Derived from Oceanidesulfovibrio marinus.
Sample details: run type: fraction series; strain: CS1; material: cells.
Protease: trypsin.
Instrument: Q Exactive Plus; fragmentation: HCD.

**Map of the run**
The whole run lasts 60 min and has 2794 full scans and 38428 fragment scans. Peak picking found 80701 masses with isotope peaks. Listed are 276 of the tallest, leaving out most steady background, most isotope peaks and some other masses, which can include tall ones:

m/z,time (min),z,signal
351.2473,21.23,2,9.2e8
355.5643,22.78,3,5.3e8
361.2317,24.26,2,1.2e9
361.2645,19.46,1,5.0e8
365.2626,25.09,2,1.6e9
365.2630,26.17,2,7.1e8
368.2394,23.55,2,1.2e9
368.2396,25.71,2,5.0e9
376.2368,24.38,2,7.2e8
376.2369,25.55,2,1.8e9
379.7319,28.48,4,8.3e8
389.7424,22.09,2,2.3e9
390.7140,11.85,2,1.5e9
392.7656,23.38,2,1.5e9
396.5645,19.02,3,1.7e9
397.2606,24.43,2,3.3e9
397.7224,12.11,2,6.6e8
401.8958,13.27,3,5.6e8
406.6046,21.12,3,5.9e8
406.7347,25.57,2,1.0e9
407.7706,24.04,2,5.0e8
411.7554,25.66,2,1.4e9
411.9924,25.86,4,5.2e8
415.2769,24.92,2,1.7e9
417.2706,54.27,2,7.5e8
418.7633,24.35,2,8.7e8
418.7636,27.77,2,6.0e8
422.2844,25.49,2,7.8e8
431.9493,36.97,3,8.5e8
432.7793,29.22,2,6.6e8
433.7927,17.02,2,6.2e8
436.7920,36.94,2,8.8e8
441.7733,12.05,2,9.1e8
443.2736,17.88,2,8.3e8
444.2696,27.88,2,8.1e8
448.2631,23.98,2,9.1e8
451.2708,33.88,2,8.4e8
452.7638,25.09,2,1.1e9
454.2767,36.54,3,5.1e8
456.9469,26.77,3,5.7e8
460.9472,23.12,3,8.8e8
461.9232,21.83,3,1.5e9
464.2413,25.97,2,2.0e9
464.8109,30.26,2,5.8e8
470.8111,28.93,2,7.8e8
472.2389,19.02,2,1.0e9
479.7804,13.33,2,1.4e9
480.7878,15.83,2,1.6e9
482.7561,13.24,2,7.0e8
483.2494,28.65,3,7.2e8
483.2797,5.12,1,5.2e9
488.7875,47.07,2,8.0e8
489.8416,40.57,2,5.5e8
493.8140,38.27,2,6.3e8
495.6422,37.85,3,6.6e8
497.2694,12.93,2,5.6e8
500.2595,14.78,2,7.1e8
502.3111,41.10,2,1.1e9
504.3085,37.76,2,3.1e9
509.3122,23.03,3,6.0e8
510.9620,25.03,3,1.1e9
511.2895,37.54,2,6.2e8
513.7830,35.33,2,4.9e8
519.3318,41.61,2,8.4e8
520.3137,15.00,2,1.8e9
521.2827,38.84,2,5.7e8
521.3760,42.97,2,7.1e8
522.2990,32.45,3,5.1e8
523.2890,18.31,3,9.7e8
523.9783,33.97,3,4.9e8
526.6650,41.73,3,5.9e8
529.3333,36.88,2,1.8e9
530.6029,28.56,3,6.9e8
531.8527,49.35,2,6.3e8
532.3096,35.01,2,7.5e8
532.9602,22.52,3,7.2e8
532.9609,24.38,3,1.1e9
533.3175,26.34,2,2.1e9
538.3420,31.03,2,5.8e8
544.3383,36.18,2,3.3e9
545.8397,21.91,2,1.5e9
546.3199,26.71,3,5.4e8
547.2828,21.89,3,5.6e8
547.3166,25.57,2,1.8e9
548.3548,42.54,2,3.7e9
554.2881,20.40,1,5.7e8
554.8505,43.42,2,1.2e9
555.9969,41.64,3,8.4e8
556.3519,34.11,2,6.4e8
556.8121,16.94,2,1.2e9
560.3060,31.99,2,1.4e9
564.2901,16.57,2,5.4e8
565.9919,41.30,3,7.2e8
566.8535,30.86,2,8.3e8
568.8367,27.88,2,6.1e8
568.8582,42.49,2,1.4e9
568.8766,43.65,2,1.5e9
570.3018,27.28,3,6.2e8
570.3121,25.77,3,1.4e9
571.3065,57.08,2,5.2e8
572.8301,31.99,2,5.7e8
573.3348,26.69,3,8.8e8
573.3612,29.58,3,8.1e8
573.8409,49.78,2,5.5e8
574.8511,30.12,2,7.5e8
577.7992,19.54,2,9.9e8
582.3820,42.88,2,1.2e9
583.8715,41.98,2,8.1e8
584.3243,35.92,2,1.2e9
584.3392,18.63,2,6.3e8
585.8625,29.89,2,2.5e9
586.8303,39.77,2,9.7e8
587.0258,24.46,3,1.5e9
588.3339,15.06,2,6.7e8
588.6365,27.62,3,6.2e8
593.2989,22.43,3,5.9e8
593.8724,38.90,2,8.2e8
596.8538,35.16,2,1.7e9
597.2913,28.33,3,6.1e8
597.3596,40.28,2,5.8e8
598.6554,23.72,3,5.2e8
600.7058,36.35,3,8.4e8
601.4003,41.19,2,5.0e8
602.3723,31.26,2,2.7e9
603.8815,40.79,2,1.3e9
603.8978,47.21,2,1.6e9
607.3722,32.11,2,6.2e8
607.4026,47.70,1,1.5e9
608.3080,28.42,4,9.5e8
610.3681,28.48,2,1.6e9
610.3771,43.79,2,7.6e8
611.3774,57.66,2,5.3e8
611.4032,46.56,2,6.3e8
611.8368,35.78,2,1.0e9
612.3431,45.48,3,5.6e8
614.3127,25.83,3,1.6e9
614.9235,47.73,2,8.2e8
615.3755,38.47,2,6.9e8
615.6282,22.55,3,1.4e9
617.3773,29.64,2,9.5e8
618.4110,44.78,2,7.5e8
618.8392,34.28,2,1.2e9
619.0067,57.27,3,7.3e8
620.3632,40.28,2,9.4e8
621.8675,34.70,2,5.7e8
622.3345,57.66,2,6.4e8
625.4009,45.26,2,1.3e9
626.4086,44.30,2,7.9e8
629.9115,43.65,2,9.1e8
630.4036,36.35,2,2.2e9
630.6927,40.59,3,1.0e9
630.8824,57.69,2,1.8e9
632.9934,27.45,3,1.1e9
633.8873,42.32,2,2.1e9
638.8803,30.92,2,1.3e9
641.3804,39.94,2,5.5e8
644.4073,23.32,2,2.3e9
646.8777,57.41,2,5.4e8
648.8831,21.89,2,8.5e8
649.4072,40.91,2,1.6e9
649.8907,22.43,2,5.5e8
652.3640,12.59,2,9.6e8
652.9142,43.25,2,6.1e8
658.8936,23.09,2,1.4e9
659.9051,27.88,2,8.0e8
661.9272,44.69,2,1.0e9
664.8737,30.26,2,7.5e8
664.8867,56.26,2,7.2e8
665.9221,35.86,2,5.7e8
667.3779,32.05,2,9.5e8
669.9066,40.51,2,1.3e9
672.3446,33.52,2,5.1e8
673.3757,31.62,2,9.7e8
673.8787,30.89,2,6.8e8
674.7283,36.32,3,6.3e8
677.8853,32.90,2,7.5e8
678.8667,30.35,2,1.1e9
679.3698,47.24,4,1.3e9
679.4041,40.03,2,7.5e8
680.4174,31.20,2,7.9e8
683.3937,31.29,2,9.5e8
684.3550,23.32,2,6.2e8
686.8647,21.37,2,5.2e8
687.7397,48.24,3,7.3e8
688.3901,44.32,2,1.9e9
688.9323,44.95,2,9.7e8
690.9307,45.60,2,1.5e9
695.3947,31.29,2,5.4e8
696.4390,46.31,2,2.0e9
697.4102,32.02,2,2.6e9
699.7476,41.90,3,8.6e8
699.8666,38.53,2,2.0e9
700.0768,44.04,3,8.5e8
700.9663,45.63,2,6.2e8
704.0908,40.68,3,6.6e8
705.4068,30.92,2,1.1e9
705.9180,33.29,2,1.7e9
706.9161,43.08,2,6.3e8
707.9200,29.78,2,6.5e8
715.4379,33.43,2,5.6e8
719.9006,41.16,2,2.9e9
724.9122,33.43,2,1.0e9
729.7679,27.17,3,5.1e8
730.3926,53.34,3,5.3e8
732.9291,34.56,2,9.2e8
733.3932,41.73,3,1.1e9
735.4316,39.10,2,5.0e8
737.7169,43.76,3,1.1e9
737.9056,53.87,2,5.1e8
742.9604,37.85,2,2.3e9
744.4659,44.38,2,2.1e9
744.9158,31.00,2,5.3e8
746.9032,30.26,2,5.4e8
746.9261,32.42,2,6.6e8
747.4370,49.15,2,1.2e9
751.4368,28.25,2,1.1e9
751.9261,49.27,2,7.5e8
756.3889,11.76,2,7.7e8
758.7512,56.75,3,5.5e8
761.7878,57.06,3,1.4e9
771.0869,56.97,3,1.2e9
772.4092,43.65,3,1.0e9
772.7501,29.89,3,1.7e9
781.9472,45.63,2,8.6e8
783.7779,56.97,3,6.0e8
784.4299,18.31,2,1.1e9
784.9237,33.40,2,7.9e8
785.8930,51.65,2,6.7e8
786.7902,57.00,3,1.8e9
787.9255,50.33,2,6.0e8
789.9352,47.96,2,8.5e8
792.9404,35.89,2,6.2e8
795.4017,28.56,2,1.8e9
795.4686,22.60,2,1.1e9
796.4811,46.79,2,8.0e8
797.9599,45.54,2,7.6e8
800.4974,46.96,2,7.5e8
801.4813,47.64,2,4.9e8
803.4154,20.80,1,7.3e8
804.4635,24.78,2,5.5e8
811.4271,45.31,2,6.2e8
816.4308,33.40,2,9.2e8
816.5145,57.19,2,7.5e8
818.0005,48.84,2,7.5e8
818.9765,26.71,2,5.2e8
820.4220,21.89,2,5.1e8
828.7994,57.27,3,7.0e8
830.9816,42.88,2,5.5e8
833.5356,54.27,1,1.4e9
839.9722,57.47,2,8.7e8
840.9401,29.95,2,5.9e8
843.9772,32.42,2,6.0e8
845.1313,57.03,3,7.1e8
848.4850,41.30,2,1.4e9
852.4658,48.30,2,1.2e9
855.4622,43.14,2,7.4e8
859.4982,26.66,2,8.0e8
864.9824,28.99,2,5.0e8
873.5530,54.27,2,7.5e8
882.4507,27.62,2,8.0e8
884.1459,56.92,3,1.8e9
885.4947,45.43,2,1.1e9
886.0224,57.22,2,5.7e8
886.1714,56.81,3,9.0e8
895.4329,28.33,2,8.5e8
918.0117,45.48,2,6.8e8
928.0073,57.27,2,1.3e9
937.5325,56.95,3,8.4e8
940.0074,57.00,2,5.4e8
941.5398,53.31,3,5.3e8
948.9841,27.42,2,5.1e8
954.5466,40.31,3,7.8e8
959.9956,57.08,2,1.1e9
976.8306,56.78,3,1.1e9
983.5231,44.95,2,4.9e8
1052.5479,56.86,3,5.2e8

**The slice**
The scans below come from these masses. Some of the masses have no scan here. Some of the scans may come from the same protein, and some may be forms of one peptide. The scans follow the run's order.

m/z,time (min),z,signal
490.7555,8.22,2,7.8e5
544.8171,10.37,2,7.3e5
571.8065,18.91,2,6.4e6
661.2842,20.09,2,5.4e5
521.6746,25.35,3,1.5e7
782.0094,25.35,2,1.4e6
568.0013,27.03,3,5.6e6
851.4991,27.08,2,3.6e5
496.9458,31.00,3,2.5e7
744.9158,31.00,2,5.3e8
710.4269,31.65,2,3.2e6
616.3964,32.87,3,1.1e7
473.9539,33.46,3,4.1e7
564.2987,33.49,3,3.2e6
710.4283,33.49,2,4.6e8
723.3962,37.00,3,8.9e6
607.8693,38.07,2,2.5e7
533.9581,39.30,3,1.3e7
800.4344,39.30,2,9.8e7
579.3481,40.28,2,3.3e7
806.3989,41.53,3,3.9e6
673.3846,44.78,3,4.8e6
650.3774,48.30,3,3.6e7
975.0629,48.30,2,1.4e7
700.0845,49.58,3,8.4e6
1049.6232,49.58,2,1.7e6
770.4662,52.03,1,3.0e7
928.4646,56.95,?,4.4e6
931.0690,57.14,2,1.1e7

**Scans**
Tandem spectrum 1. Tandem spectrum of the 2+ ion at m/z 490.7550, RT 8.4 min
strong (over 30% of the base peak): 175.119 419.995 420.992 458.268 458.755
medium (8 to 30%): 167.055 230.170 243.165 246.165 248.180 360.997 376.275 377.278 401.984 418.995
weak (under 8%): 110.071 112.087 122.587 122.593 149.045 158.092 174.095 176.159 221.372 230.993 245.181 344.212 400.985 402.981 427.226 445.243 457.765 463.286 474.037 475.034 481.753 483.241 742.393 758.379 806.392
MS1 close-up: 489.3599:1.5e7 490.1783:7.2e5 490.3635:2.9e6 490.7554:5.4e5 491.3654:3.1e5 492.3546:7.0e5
Assigned peaks: no ion series assigned
Ranking: unassigned

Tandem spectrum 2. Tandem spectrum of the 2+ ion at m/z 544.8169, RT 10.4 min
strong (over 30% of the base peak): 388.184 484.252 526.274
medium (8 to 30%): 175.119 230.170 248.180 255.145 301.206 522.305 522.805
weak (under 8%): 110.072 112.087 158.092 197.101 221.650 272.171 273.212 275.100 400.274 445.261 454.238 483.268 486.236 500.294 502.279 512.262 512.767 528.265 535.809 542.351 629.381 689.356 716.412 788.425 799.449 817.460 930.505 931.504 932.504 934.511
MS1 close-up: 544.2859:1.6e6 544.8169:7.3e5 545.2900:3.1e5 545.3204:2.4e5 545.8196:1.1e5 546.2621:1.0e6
Assigned peaks: 175.119 (y1 +R) | 272.171 (y2 +P) | 689.356 (y7) | 788.425 (y8 +V) | 301.206 (b1 +[TMT6plex]-A) | 400.274 (b2 +V) | 542.351 (b4 +AA) | 629.381 (b5 +S) | 716.412 (b6 +S) | 817.460 (b7 +T) | 158.092 (y1-NH3) | 255.145 (y2-NH3) | 799.449 (b7-H2O) | 273.212 (a1) | 535.809 (precursor-H2O²⁺) | 112.087 (imm(R-NH3)) | 230.170 (intact tag)
Ranking:
- [TMT6plex]-AVAASSTPR (0.99)

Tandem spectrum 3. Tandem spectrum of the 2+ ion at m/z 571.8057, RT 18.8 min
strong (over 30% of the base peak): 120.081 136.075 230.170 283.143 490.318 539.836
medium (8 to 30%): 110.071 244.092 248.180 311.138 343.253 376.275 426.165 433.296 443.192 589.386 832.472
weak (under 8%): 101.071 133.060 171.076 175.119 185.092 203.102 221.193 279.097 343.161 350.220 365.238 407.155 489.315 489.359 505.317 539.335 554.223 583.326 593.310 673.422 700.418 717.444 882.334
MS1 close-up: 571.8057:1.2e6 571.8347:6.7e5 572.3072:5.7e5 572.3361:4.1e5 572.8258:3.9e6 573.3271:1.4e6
Assigned peaks: 376.275 (y1 +K[TMT6plex]) | 433.296 (y2 +G) | 490.318 (y3 +G) | 589.386 (y4 +V) | 717.444 (y5 +Q) | 832.472 (y6 +D) | 311.138 (b2 +FY) | 426.165 (b3 +D) | 554.223 (b4 +Q) | 700.418 (y5-NH3) | 283.143 (a2) | 244.092 (int. DQ) | 279.097 (int. YD) | 343.161 (int. DQV) | 407.155 (int. YDQ) | 101.071 (imm(Q)) | 120.081 (imm(F)) | 136.075 (imm(Y)) | 230.170 (intact tag)
Ranking:
- FYDQVGGK[TMT6plex] (0.99)

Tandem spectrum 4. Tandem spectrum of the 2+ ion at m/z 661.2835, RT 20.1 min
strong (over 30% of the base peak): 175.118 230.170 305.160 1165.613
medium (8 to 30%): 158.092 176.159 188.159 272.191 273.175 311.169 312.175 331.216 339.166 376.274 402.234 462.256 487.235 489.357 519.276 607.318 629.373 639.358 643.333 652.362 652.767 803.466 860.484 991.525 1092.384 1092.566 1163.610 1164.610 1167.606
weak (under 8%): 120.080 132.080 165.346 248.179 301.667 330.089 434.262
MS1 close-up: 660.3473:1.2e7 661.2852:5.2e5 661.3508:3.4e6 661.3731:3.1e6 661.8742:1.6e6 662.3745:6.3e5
Assigned peaks: no ion series assigned
Ranking: not identified

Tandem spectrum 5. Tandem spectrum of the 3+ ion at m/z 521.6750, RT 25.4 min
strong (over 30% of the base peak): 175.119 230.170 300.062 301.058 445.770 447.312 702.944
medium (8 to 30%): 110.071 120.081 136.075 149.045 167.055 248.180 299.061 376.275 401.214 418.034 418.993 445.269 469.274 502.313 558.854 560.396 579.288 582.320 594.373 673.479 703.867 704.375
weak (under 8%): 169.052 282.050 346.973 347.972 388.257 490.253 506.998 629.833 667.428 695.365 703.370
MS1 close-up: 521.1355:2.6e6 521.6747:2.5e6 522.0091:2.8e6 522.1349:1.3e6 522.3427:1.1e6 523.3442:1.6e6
Assigned peaks: 376.275 (y1 +K[TMT6plex]) | 447.312 (y2 +A) | 560.396 (y3 +I) | 673.479 (y4 +I) | 388.257 (b3²⁺ +[TMT6plex]-K[TMT6plex]TS) | 445.770 (b4²⁺ +D) | 502.313 (b5²⁺ +I) | 558.854 (b6²⁺ +I) | 594.373 (b7²⁺ +A) | 230.170 (intact tag)
Ranking:
- [TMT6plex]-K[TMT6plex]TSDIIAK[TMT6plex] (0.99)

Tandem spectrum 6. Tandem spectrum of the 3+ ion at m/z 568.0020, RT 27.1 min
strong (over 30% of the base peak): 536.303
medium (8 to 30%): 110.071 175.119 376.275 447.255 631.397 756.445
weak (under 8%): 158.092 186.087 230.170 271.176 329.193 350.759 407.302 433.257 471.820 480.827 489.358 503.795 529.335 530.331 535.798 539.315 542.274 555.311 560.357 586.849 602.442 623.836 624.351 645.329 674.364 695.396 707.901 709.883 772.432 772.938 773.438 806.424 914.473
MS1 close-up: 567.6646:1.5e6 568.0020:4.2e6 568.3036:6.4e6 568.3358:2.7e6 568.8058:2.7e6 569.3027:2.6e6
Assigned peaks: 175.119 (y1 +R) | 645.329 (y5) | 350.759 (b2²⁺ +[TMT6plex]-K[TMT6plex]L) | 407.302 (b3²⁺ +L) | 471.820 (b4²⁺ +E) | 529.335 (b5²⁺ +N[Deamidated]) | 586.849 (b6²⁺ +D) | 707.901 (b8²⁺ +NQ) | 158.092 (y1-NH3) | 271.176 (y2-NH3) | 230.170 (intact tag)
Ranking:
- [TMT6plex]-K[TMT6plex]LLEN[Deamidated]DNQLR (0.99)

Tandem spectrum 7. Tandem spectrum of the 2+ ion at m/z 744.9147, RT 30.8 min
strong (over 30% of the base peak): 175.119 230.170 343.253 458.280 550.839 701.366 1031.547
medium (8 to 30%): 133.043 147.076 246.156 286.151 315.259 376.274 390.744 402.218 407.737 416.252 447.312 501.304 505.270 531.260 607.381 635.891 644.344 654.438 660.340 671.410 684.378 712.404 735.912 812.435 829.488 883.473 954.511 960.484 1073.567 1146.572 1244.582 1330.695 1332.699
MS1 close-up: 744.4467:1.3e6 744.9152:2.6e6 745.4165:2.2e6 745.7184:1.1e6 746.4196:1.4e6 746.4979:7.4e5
Assigned peaks: 175.119 (y1 +R) | 829.488 (y7) | 1031.547 (y9 +SD) | 1146.572 (y10 +D) | 343.253 (b1 +[TMT6plex]-L) | 458.280 (b2 +D) | 660.340 (b4 +SD) | 960.484 (b7 +TQA) | 1073.567 (b8 +L) | 286.151 (y2-NH3) | 315.259 (a1) | 735.912 (precursor-H2O²⁺) | 230.170 (intact tag)
Ranking:
- [TMT6plex]-LDSDTQALIQR (0.99)

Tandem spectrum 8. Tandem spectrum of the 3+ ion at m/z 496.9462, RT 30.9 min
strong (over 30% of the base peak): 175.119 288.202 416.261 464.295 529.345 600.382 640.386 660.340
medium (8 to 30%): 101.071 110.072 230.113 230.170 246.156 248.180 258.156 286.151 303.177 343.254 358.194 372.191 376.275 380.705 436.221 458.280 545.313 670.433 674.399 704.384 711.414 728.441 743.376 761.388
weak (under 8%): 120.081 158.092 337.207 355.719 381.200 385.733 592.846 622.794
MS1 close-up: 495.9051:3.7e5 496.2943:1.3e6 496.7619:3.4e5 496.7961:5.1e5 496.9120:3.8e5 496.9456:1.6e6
Same neutral mass as scan 7, in a different charge state and at about the same time. Shared peaks include that scan's b1, b2, b4 and y1.
Assigned peaks: 175.119 (y1 +R) | 303.177 (y2 +Q) | 416.261 (y3 +I) | 529.345 (y4 +L) | 600.382 (y5 +A) | 728.441 (y6 +Q) | 343.254 (b1 +[TMT6plex]-L) | 458.280 (b2 +D) | 545.313 (b3 +S) | 660.340 (b4 +D) | 761.388 (b5 +T) | 158.092 (y1-NH3) | 286.151 (y2-NH3) | 711.414 (y6-NH3) | 743.376 (b5-H2O) | 230.113 (int. TQ) | 101.071 (imm(Q)) | 230.170 (intact tag)
Ranking:
- [TMT6plex]-LDSDTQALIQR (0.99)

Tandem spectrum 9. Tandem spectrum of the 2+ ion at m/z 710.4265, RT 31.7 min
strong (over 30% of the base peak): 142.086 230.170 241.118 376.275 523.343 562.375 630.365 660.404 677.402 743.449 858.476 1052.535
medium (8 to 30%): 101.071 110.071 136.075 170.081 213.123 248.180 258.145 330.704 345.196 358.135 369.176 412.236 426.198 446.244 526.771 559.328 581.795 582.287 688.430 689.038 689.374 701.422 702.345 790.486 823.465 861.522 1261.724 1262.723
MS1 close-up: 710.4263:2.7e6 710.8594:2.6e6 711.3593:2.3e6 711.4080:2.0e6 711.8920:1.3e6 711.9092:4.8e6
Assigned peaks: 376.275 (y1 +K[TMT6plex]) | 562.375 (y3 +SV) | 677.402 (y4 +D) | 790.486 (y5 +I) | 861.522 (y6 +A) | 345.196 (b1 +[TMT6plex]-D) | 446.244 (b2 +T) | 559.328 (b3 +I) | 630.365 (b4 +A) | 743.449 (b5 +I) | 858.476 (b6 +D) | 701.422 (precursor-H2O²⁺) | 230.170 (intact tag)
Ranking:
- [TMT6plex]-DTIAIDSVK[TMT6plex] (0.99)

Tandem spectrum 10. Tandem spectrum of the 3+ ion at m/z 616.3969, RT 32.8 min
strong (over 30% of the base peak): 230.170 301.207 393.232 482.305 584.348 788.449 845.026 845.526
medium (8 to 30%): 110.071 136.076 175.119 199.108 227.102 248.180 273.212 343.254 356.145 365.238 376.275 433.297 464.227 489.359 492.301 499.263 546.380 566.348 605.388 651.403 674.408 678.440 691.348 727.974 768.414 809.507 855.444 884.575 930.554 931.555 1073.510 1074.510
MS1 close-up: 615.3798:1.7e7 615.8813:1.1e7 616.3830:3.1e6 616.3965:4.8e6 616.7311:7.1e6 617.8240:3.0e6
Assigned peaks: 376.275 (y1 +K[TMT6plex]) | 489.359 (y2 +L) | 546.380 (y3 +G) | 884.575 (y7) | 678.440 (y10²⁺ +GGK[TMT6plex]) | 727.974 (y11²⁺ +V) | 393.232 (b1 +[TMT6plex]-Y) | 492.301 (b2 +V) | 482.305 (b5²⁺ +GGK[TMT6plex]) | 566.348 (b7²⁺ +PA) | 651.403 (b9²⁺ +VA) | 365.238 (a1) | 136.076 (imm(Y)) | 230.170 (intact tag)
Ranking:
- [TMT6plex]-YVGGK[TMT6plex]PAVAGLK[TMT6plex] (0.99)

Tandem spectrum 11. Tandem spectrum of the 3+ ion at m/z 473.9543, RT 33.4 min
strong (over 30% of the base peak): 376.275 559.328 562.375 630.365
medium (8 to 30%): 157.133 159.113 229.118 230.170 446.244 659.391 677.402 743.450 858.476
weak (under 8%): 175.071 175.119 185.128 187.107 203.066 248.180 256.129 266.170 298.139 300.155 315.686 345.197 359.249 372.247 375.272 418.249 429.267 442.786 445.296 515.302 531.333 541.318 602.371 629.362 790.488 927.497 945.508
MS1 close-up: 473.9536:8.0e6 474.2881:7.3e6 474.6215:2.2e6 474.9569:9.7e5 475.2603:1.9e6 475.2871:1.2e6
Same neutral mass as scan 9, at another charge, but 2 min later. Recurring here: that scan's b3, b4, b5, b6, y1, y3, y4 and y5.
Assigned peaks: 376.275 (y1 +K[TMT6plex]) | 562.375 (y3 +SV) | 677.402 (y4 +D) | 790.488 (y5 +I) | 345.197 (b1 +[TMT6plex]-D) | 446.244 (b2 +T) | 559.328 (b3 +I) | 630.365 (b4 +A) | 743.450 (b5 +I) | 858.476 (b6 +D) | 945.508 (b7 +S) | 359.249 (y1-NH3) | 659.391 (y4-H2O) | 541.318 (b3-H2O) | 927.497 (b7-H2O) | 418.249 (a2) | 531.333 (a3) | 602.371 (a4) | 157.133 (int. IA-CO) | 159.113 (int. SV-CO) | 175.071 (int. DS-CO) | 185.128 (int. IA) | 187.107 (int. SV) | 203.066 (int. DS) | 229.118 (int. ID) | 300.155 (int. AID) | 230.170 (intact tag)
Ranking:
- [TMT6plex]-DTIAIDSVK[TMT6plex] (0.99)

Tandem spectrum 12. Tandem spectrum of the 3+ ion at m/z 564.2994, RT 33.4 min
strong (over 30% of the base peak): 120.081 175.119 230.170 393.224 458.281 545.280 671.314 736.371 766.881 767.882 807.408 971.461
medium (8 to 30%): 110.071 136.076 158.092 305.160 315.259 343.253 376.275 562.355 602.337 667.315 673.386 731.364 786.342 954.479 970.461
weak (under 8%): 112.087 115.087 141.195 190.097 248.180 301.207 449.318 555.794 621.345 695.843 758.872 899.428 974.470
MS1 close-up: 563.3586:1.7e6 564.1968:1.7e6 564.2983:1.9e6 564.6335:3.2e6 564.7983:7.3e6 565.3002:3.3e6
Assigned peaks: no ion series assigned
Ranking: not identified

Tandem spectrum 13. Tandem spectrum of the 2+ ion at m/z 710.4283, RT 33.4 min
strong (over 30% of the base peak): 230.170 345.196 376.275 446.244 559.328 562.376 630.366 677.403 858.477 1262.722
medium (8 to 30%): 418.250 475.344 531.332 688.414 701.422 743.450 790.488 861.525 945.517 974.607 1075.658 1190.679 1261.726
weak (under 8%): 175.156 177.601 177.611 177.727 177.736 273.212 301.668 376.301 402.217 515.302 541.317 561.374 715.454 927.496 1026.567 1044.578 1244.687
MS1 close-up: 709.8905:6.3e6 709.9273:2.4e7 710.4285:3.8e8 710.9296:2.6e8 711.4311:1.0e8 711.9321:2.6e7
The same neutral mass as scan 11, in a different charge state and at about the same time. The peaks in common include that scan's b4, b5, b6, b7, y1, y3, y4 and y5.
Assigned peaks: 376.275 (y1 +K[TMT6plex]) | 475.344 (y2 +V) | 562.376 (y3 +S) | 677.403 (y4 +D) | 790.488 (y5 +I) | 861.525 (y6 +A) | 974.607 (y7 +I) | 1075.658 (y8 +T) | 345.196 (b1 +[TMT6plex]-D) | 446.244 (b2 +T) | 559.328 (b3 +I) | 630.366 (b4 +A) | 743.450 (b5 +I) | 858.477 (b6 +D) | 945.517 (b7 +S) | 1044.578 (b8 +V) | 541.317 (b3-H2O) | 927.496 (b7-H2O) | 1026.567 (b8-H2O) | 418.250 (a2) | 531.332 (a3) | 715.454 (a5) | 701.422 (precursor-H2O²⁺) | 230.170 (intact tag)
Ranking:
- [TMT6plex]-DTIAIDSVK[TMT6plex] (0.99)

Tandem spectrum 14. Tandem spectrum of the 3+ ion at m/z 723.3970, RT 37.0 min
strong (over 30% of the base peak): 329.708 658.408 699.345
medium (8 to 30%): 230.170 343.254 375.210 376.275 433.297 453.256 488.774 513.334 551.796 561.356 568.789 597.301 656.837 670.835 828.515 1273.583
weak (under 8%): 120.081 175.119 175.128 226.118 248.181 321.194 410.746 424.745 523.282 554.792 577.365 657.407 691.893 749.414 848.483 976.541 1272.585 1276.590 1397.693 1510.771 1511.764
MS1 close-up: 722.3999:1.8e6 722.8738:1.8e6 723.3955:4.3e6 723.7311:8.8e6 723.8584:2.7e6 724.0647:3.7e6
Assigned peaks: 376.275 (y1 +K[TMT6plex]) | 433.297 (y2 +G) | 561.356 (y3 +Q) | 658.408 (y4 +P) | 329.708 (y4²⁺) | 828.515 (y6 +GL) | 343.254 (b1 +[TMT6plex]-L) | 577.365 (b3 +PH) | 749.414 (b5 +GD) | 375.210 (b5²⁺) | 848.483 (b6 +V) | 424.745 (b6²⁺) | 453.256 (b7²⁺ +G) | 976.541 (b8 +A) | 488.774 (b8²⁺) | 568.789 (b9²⁺ +C[Carbamidomethyl]) | 597.301 (b10²⁺ +G) | 670.835 (b11²⁺ +F) | 1397.693 (b12 +G) | 699.345 (b12²⁺) | 1510.771 (b13 +L) | 321.194 (y4-NH3²⁺) | 226.118 (int. PQ) | 120.081 (imm(F)) | 230.170 (intact tag) | 1511.764 (b13 isotope)
Ranking:
- [TMT6plex]-LPHGDVGAC[Carbamidomethyl]GFGLPQGK[TMT6plex] (0.99)

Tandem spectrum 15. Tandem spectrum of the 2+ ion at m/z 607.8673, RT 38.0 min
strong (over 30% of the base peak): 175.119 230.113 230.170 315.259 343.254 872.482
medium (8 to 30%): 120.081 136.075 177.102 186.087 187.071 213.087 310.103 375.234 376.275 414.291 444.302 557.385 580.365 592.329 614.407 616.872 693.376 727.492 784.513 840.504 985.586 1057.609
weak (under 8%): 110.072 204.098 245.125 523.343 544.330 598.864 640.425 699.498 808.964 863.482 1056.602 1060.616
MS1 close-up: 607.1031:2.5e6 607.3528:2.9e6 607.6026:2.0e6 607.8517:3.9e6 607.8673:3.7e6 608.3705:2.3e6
Assigned peaks: 175.119 (y1 +R) | 375.234 (y3 +LS) | 872.482 (y8) | 343.254 (b1 +[TMT6plex]-L) | 640.425 (b4 +PTV) | 840.504 (b6 +AE) | 245.125 (y2-NH3) | 523.343 (b3-H2O) | 315.259 (a1) | 598.864 (precursor-H2O²⁺) | 230.170 (intact tag)
Ranking:
- [TMT6plex]-LPTVAELSR (0.98)

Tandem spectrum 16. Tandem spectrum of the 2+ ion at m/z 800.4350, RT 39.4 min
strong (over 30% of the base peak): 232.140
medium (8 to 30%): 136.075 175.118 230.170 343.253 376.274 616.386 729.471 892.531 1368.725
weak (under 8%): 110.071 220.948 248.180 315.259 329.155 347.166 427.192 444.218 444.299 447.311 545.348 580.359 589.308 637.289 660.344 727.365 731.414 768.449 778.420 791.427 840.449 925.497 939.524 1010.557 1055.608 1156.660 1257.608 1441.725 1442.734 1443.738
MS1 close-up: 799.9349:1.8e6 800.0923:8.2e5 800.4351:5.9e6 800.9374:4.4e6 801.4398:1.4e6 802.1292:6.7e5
Assigned peaks: 175.118 (y1 +R) | 232.140 (y2 +G) | 347.166 (y3 +N[Deamidated]) | 444.218 (y4 +P) | 1257.608 (y11) | 343.253 (b1 +[TMT6plex]-L) | 444.299 (b2 +T) | 545.348 (b3 +T) | 616.386 (b4 +A) | 729.471 (b5 +L) | 892.531 (b6 +Y) | 1368.725 (b10) | 329.155 (y3-H2O) | 427.192 (y4-NH3) | 315.259 (a1) | 791.427 (precursor-H2O²⁺) | 136.075 (imm(Y)) | 230.170 (intact tag)
Ranking:
- [TMT6plex]-LTTALYYTPN[Deamidated]GR (0.99)

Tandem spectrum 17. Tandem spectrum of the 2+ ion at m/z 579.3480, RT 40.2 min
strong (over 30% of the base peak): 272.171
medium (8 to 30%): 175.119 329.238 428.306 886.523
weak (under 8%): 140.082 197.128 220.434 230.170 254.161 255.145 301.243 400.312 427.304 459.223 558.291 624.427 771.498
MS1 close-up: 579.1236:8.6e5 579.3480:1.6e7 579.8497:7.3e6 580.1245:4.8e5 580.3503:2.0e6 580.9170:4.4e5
Assigned peaks: 175.119 (y1 +R) | 272.171 (y2 +P) | 329.238 (b1 +[TMT6plex]-V) | 428.306 (b2 +V) | 624.427 (b4 +PV) | 771.498 (b5 +F) | 886.523 (b6 +D) | 254.161 (y2-H2O) | 255.145 (y2-NH3) | 301.243 (a1) | 400.312 (a2) | 197.128 (int. VP) | 459.223 (int. PVFD) | 230.170 (intact tag)
Ranking:
- [TMT6plex]-VVPVFDPR (0.95)

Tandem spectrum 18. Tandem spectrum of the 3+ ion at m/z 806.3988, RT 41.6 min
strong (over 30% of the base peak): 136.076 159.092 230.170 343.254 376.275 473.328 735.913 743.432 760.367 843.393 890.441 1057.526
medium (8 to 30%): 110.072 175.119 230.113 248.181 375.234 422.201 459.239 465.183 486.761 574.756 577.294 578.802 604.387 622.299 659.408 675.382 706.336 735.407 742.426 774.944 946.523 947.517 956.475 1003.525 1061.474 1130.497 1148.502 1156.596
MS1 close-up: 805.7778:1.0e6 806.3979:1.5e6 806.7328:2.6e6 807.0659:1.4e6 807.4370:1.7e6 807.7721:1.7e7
Assigned peaks: 175.119 (y1 +R) | 375.234 (y3 +LS) | 577.294 (y5 +SD) | 706.336 (y6 +E) | 843.393 (y7 +H) | 422.201 (y7²⁺) | 956.475 (y8 +L) | 1057.526 (y9 +T) | 1156.596 (y10 +V) | 578.802 (y10²⁺) | 760.367 (b5) | 1061.474 (b7 +WD) | 1148.502 (b8 +S) | 1130.497 (b8-H2O) | 110.072 (imm(H)) | 159.092 (imm(W)) | 230.170 (intact tag)
Ranking:
- [TMT6plex]-SAENEWDSLVTLHESDLSR (0.99)

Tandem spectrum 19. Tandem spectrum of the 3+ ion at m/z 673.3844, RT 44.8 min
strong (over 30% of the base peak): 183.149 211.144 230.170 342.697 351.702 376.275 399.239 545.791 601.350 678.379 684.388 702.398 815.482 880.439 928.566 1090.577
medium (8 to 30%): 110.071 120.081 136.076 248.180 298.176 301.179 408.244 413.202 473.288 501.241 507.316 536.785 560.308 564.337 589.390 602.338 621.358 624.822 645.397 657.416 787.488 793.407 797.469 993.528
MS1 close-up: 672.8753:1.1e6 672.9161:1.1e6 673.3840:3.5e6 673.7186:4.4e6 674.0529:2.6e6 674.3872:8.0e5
Assigned peaks: 376.275 (y1 +K[TMT6plex]) | 507.316 (y2 +M) | 564.337 (y3 +G) | 621.358 (y4 +G) | 678.379 (y5 +G) | 793.407 (y6 +D) | 880.439 (y7 +S) | 993.528 (y8 +L) | 1090.577 (y9 +P) | 545.791 (y9²⁺) | 602.338 (y10²⁺ +I) | 473.288 (b3 +[TMT6plex]-GSV) | 601.350 (b4 +Q) | 702.398 (b5 +T) | 815.482 (b6 +I) | 928.566 (b7 +I) | 536.785 (y9-H2O²⁺) | 684.388 (b5-H2O) | 797.469 (b6-H2O) | 787.488 (a6) | 183.149 (int. IP-CO) | 211.144 (int. IP) | 298.176 (int. PLS) | 413.202 (int. PLSD) | 230.170 (intact tag)
Ranking:
- [TMT6plex]-GSVQTIIPLSDGGGMK[TMT6plex] (0.99)

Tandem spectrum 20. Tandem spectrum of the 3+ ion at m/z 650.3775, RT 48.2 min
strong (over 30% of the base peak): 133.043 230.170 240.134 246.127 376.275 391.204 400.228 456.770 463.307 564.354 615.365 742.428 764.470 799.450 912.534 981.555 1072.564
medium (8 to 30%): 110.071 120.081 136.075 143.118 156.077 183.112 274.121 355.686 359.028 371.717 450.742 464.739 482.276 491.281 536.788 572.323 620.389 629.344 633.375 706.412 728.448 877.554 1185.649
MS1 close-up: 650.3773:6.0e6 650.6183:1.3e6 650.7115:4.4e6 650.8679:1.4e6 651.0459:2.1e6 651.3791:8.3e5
Assigned peaks: 376.275 (y1 +K[TMT6plex]) | 463.307 (y2 +S) | 564.354 (y3 +T) | 764.470 (y5 +LS) | 877.554 (y6 +I) | 572.323 (b3 +[TMT6plex]-VQN[Deamidated]) | 629.344 (b4 +G) | 742.428 (b5 +L) | 799.450 (b6 +G) | 912.534 (b7 +I) | 1072.564 (b8 +C[Carbamidomethyl]) | 1185.649 (b9 +I) | 633.375 (y4-H2O) | 246.127 (int. IC[Carbamidomethyl]-CO) | 274.121 (int. IC[Carbamidomethyl]) | 133.043 (imm(C(cam))) | 230.170 (intact tag)
Ranking:
- [TMT6plex]-VQN[Deamidated]GLGIC[Carbamidomethyl]ILSTSK[TMT6plex] (0.95)

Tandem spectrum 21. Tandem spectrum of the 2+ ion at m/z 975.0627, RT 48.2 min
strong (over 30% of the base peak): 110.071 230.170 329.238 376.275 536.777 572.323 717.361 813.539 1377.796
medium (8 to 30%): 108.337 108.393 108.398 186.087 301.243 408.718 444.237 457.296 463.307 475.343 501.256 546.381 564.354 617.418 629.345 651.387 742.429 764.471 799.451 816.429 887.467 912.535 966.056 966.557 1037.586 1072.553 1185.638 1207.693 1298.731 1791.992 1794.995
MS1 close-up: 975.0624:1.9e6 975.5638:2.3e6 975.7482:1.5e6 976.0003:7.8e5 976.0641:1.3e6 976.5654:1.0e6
Same neutral mass as scan 20, in a different charge state and at about the same time. The peaks in common include that scan's b5, b6, b7, b9, y1, y2, y3 and y5.
Assigned peaks: 376.275 (y1 +K[TMT6plex]) | 463.307 (y2 +S) | 564.354 (y3 +T) | 651.387 (y4 +S) | 764.471 (y5 +L) | 1037.586 (y7 +C[Carbamidomethyl]I) | 1207.693 (y9 +GI) | 1377.796 (y11 +GL) | 329.238 (b1 +[TMT6plex]-V) | 457.296 (b2 +Q) | 572.323 (b3 +N[Deamidated]) | 629.345 (b4 +G) | 742.429 (b5 +L) | 799.451 (b6 +G) | 912.535 (b7 +I) | 1185.638 (b9 +C[Carbamidomethyl]I) | 1298.731 (b10 +L) | 301.243 (a1) | 966.056 (precursor-H2O²⁺) | 230.170 (intact tag) | 966.557 (precursor-H2O²⁺ isotope)
Ranking:
- [TMT6plex]-VQN[Deamidated]GLGIC[Carbamidomethyl]ILSTSK[TMT6plex] (0.99)

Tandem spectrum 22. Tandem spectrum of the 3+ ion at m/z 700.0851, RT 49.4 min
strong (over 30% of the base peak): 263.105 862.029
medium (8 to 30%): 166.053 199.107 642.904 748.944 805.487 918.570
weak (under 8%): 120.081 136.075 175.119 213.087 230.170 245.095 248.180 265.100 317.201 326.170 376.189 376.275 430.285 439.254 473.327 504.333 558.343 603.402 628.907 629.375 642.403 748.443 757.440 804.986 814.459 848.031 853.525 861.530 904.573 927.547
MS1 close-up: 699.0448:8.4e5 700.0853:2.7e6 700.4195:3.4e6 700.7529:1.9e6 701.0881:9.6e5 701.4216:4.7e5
Assigned peaks: 166.053 (y1 +M[Oxidation]) | 263.105 (y2 +P) | 376.189 (y3 +I) | 317.201 (b1 +[TMT6plex]-S) | 430.285 (b2 +I) | 558.343 (b3 +Q) | 629.375 (b4 +A) | 757.440 (b5 +Q) | 814.459 (b6 +G) | 927.547 (b7 +I) | 642.904 (b8²⁺ +K[TMT6plex]) | 748.944 (b10²⁺ +PD) | 805.487 (b11²⁺ +L) | 862.029 (b12²⁺ +L) | 918.570 (b13²⁺ +I) | 199.107 (y2-CH4SO) | 245.095 (y2-H2O) | 213.087 (int. PD) | 326.170 (int. PDL) | 439.254 (int. PDLL) | 230.170 (intact tag)
Ranking:
- [TMT6plex]-SIQAQGIK[TMT6plex]PDLLIPM[Oxidation] (0.99)

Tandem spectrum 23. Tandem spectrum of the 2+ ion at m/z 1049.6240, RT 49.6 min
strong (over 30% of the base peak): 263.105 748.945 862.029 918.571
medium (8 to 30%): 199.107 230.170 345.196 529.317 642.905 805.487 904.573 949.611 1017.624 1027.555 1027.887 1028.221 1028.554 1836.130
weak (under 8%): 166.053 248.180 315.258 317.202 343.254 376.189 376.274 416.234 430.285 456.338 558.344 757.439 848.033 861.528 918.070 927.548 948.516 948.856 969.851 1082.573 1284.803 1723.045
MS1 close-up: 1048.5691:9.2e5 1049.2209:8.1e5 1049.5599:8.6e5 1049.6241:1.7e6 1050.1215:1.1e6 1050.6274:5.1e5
Same neutral mass as scan 22, in a different charge state and at about the same time. Recurring here: scan 22's b8²⁺, b10²⁺, b11²⁺, b12²⁺, b13²⁺, y1, y2 and y3.
Assigned peaks: 166.053 (y1 +M[Oxidation]) | 263.105 (y2 +P) | 376.189 (y3 +I) | 317.202 (b1 +[TMT6plex]-S) | 430.285 (b2 +I) | 558.344 (b3 +Q) | 757.439 (b5 +AQ) | 927.548 (b7 +GI) | 1284.803 (b8 +K[TMT6plex]) | 642.905 (b8²⁺) | 748.945 (b10²⁺ +PD) | 805.487 (b11²⁺ +L) | 1723.045 (b12 +L) | 862.029 (b12²⁺) | 1836.130 (b13 +I) | 918.571 (b13²⁺) | 199.107 (y2-CH4SO) | 1017.624 (precursor-CH4SO²⁺) | 230.170 (intact tag)
Ranking:
- [TMT6plex]-SIQAQGIK[TMT6plex]PDLLIPM[Oxidation] (0.95)

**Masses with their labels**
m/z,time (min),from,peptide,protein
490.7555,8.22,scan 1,unassigned,-
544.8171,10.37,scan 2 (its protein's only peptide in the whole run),[TMT6plex]-AVAASSTPR,Multidrug efflux pump subunit AcrB (A0A6P1ZGU5) (rests on one peptide)
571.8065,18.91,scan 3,FYDQVGGK[TMT6plex],TRAP transporter substrate-binding protein (A0ABX6NDM4)
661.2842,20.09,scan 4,unassigned,-
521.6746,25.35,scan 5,[TMT6plex]-K[TMT6plex]TSDIIAK[TMT6plex],TRAP transporter substrate-binding protein (A0ABX6NDM4)
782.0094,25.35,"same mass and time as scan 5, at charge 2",[TMT6plex]-K[TMT6plex]TSDIIAK[TMT6plex],TRAP transporter substrate-binding protein (A0ABX6NDM4)
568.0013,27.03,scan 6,[TMT6plex]-K[TMT6plex]LLEN[Deamidated]DNQLR,S41 family peptidase (A0ABX6NFZ7)
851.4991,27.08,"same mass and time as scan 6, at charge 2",[TMT6plex]-K[TMT6plex]LLEN[Deamidated]DNQLR,S41 family peptidase (A0ABX6NFZ7)
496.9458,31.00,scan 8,[TMT6plex]-LDSDTQALIQR,TRAP transporter substrate-binding protein (A0ABX6NDM4)
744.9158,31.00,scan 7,[TMT6plex]-LDSDTQALIQR,TRAP transporter substrate-binding protein (A0ABX6NDM4)
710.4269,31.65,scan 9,[TMT6plex]-DTIAIDSVK[TMT6plex],S41 family peptidase (A0ABX6NFZ7)
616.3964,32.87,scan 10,[TMT6plex]-YVGGK[TMT6plex]PAVAGLK[TMT6plex],rpsH
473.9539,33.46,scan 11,[TMT6plex]-DTIAIDSVK[TMT6plex],S41 family peptidase (A0ABX6NFZ7)
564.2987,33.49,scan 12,unassigned,-
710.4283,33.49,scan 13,[TMT6plex]-DTIAIDSVK[TMT6plex],S41 family peptidase (A0ABX6NFZ7)
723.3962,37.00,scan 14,[TMT6plex]-LPHGDVGAC[Carbamidomethyl]GFGLPQGK[TMT6plex],DUF1566 domain-containing protein (A0ABX6NIY8)
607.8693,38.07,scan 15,[TMT6plex]-LPTVAELSR,DUF1566 domain-containing protein (A0ABX6NIY8)
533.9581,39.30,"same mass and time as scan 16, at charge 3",[TMT6plex]-LTTALYYTPN[Deamidated]GR,S41 family peptidase (A0ABX6NFZ7)
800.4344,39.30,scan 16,[TMT6plex]-LTTALYYTPN[Deamidated]GR,S41 family peptidase (A0ABX6NFZ7)
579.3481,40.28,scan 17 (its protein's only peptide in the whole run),[TMT6plex]-VVPVFDPR,CheW-like domain-containing protein (A0ABX6NG09) (rests on one peptide)
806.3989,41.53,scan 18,[TMT6plex]-SAENEWDSLVTLHESDLSR,S41 family peptidase (A0ABX6NFZ7)
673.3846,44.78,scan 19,[TMT6plex]-GSVQTIIPLSDGGGMK[TMT6plex],S41 family peptidase (A0ABX6NFZ7)
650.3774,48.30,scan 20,[TMT6plex]-VQN[Deamidated]GLGIC[Carbamidomethyl]ILSTSK[TMT6plex],rpsH
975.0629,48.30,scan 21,[TMT6plex]-VQN[Deamidated]GLGIC[Carbamidomethyl]ILSTSK[TMT6plex],rpsH
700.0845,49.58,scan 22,[TMT6plex]-SIQAQGIK[TMT6plex]PDLLIPM[Oxidation],S41 family peptidase (A0ABX6NFZ7)
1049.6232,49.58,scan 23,[TMT6plex]-SIQAQGIK[TMT6plex]PDLLIPM[Oxidation],S41 family peptidase (A0ABX6NFZ7)
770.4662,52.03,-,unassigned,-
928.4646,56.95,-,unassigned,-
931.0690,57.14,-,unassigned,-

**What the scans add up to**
- Scans 3, 5, 7 and 8: 3 peptides of TRAP transporter substrate-binding protein (E8L03_07090, A0ABX6NDM4). These scans cover residues 130-137, 252-262 and 313-320 of its 332 residues.
- Scans 6, 9, 11, 13, 16, 18, 19, 22 and 23: 6 peptides of S41 family peptidase (E8L03_06145, A0ABX6NFZ7). These scans cover residues 174-182, 313-374 and 394-403 of its 419 residues.
- Scans 10, 20 and 21: 2 peptides of Small ribosomal subunit protein uS8 (rpsH, A0A6P1ZCN8). These scans cover residues 62-73 and 92-105 of its 127 residues.
- Scans 14 and 15: 2 peptides of DUF1566 domain-containing protein (E8L03_15040, A0ABX6NIY8). These scans cover residues 217-233 and 405-413 of its 477 residues.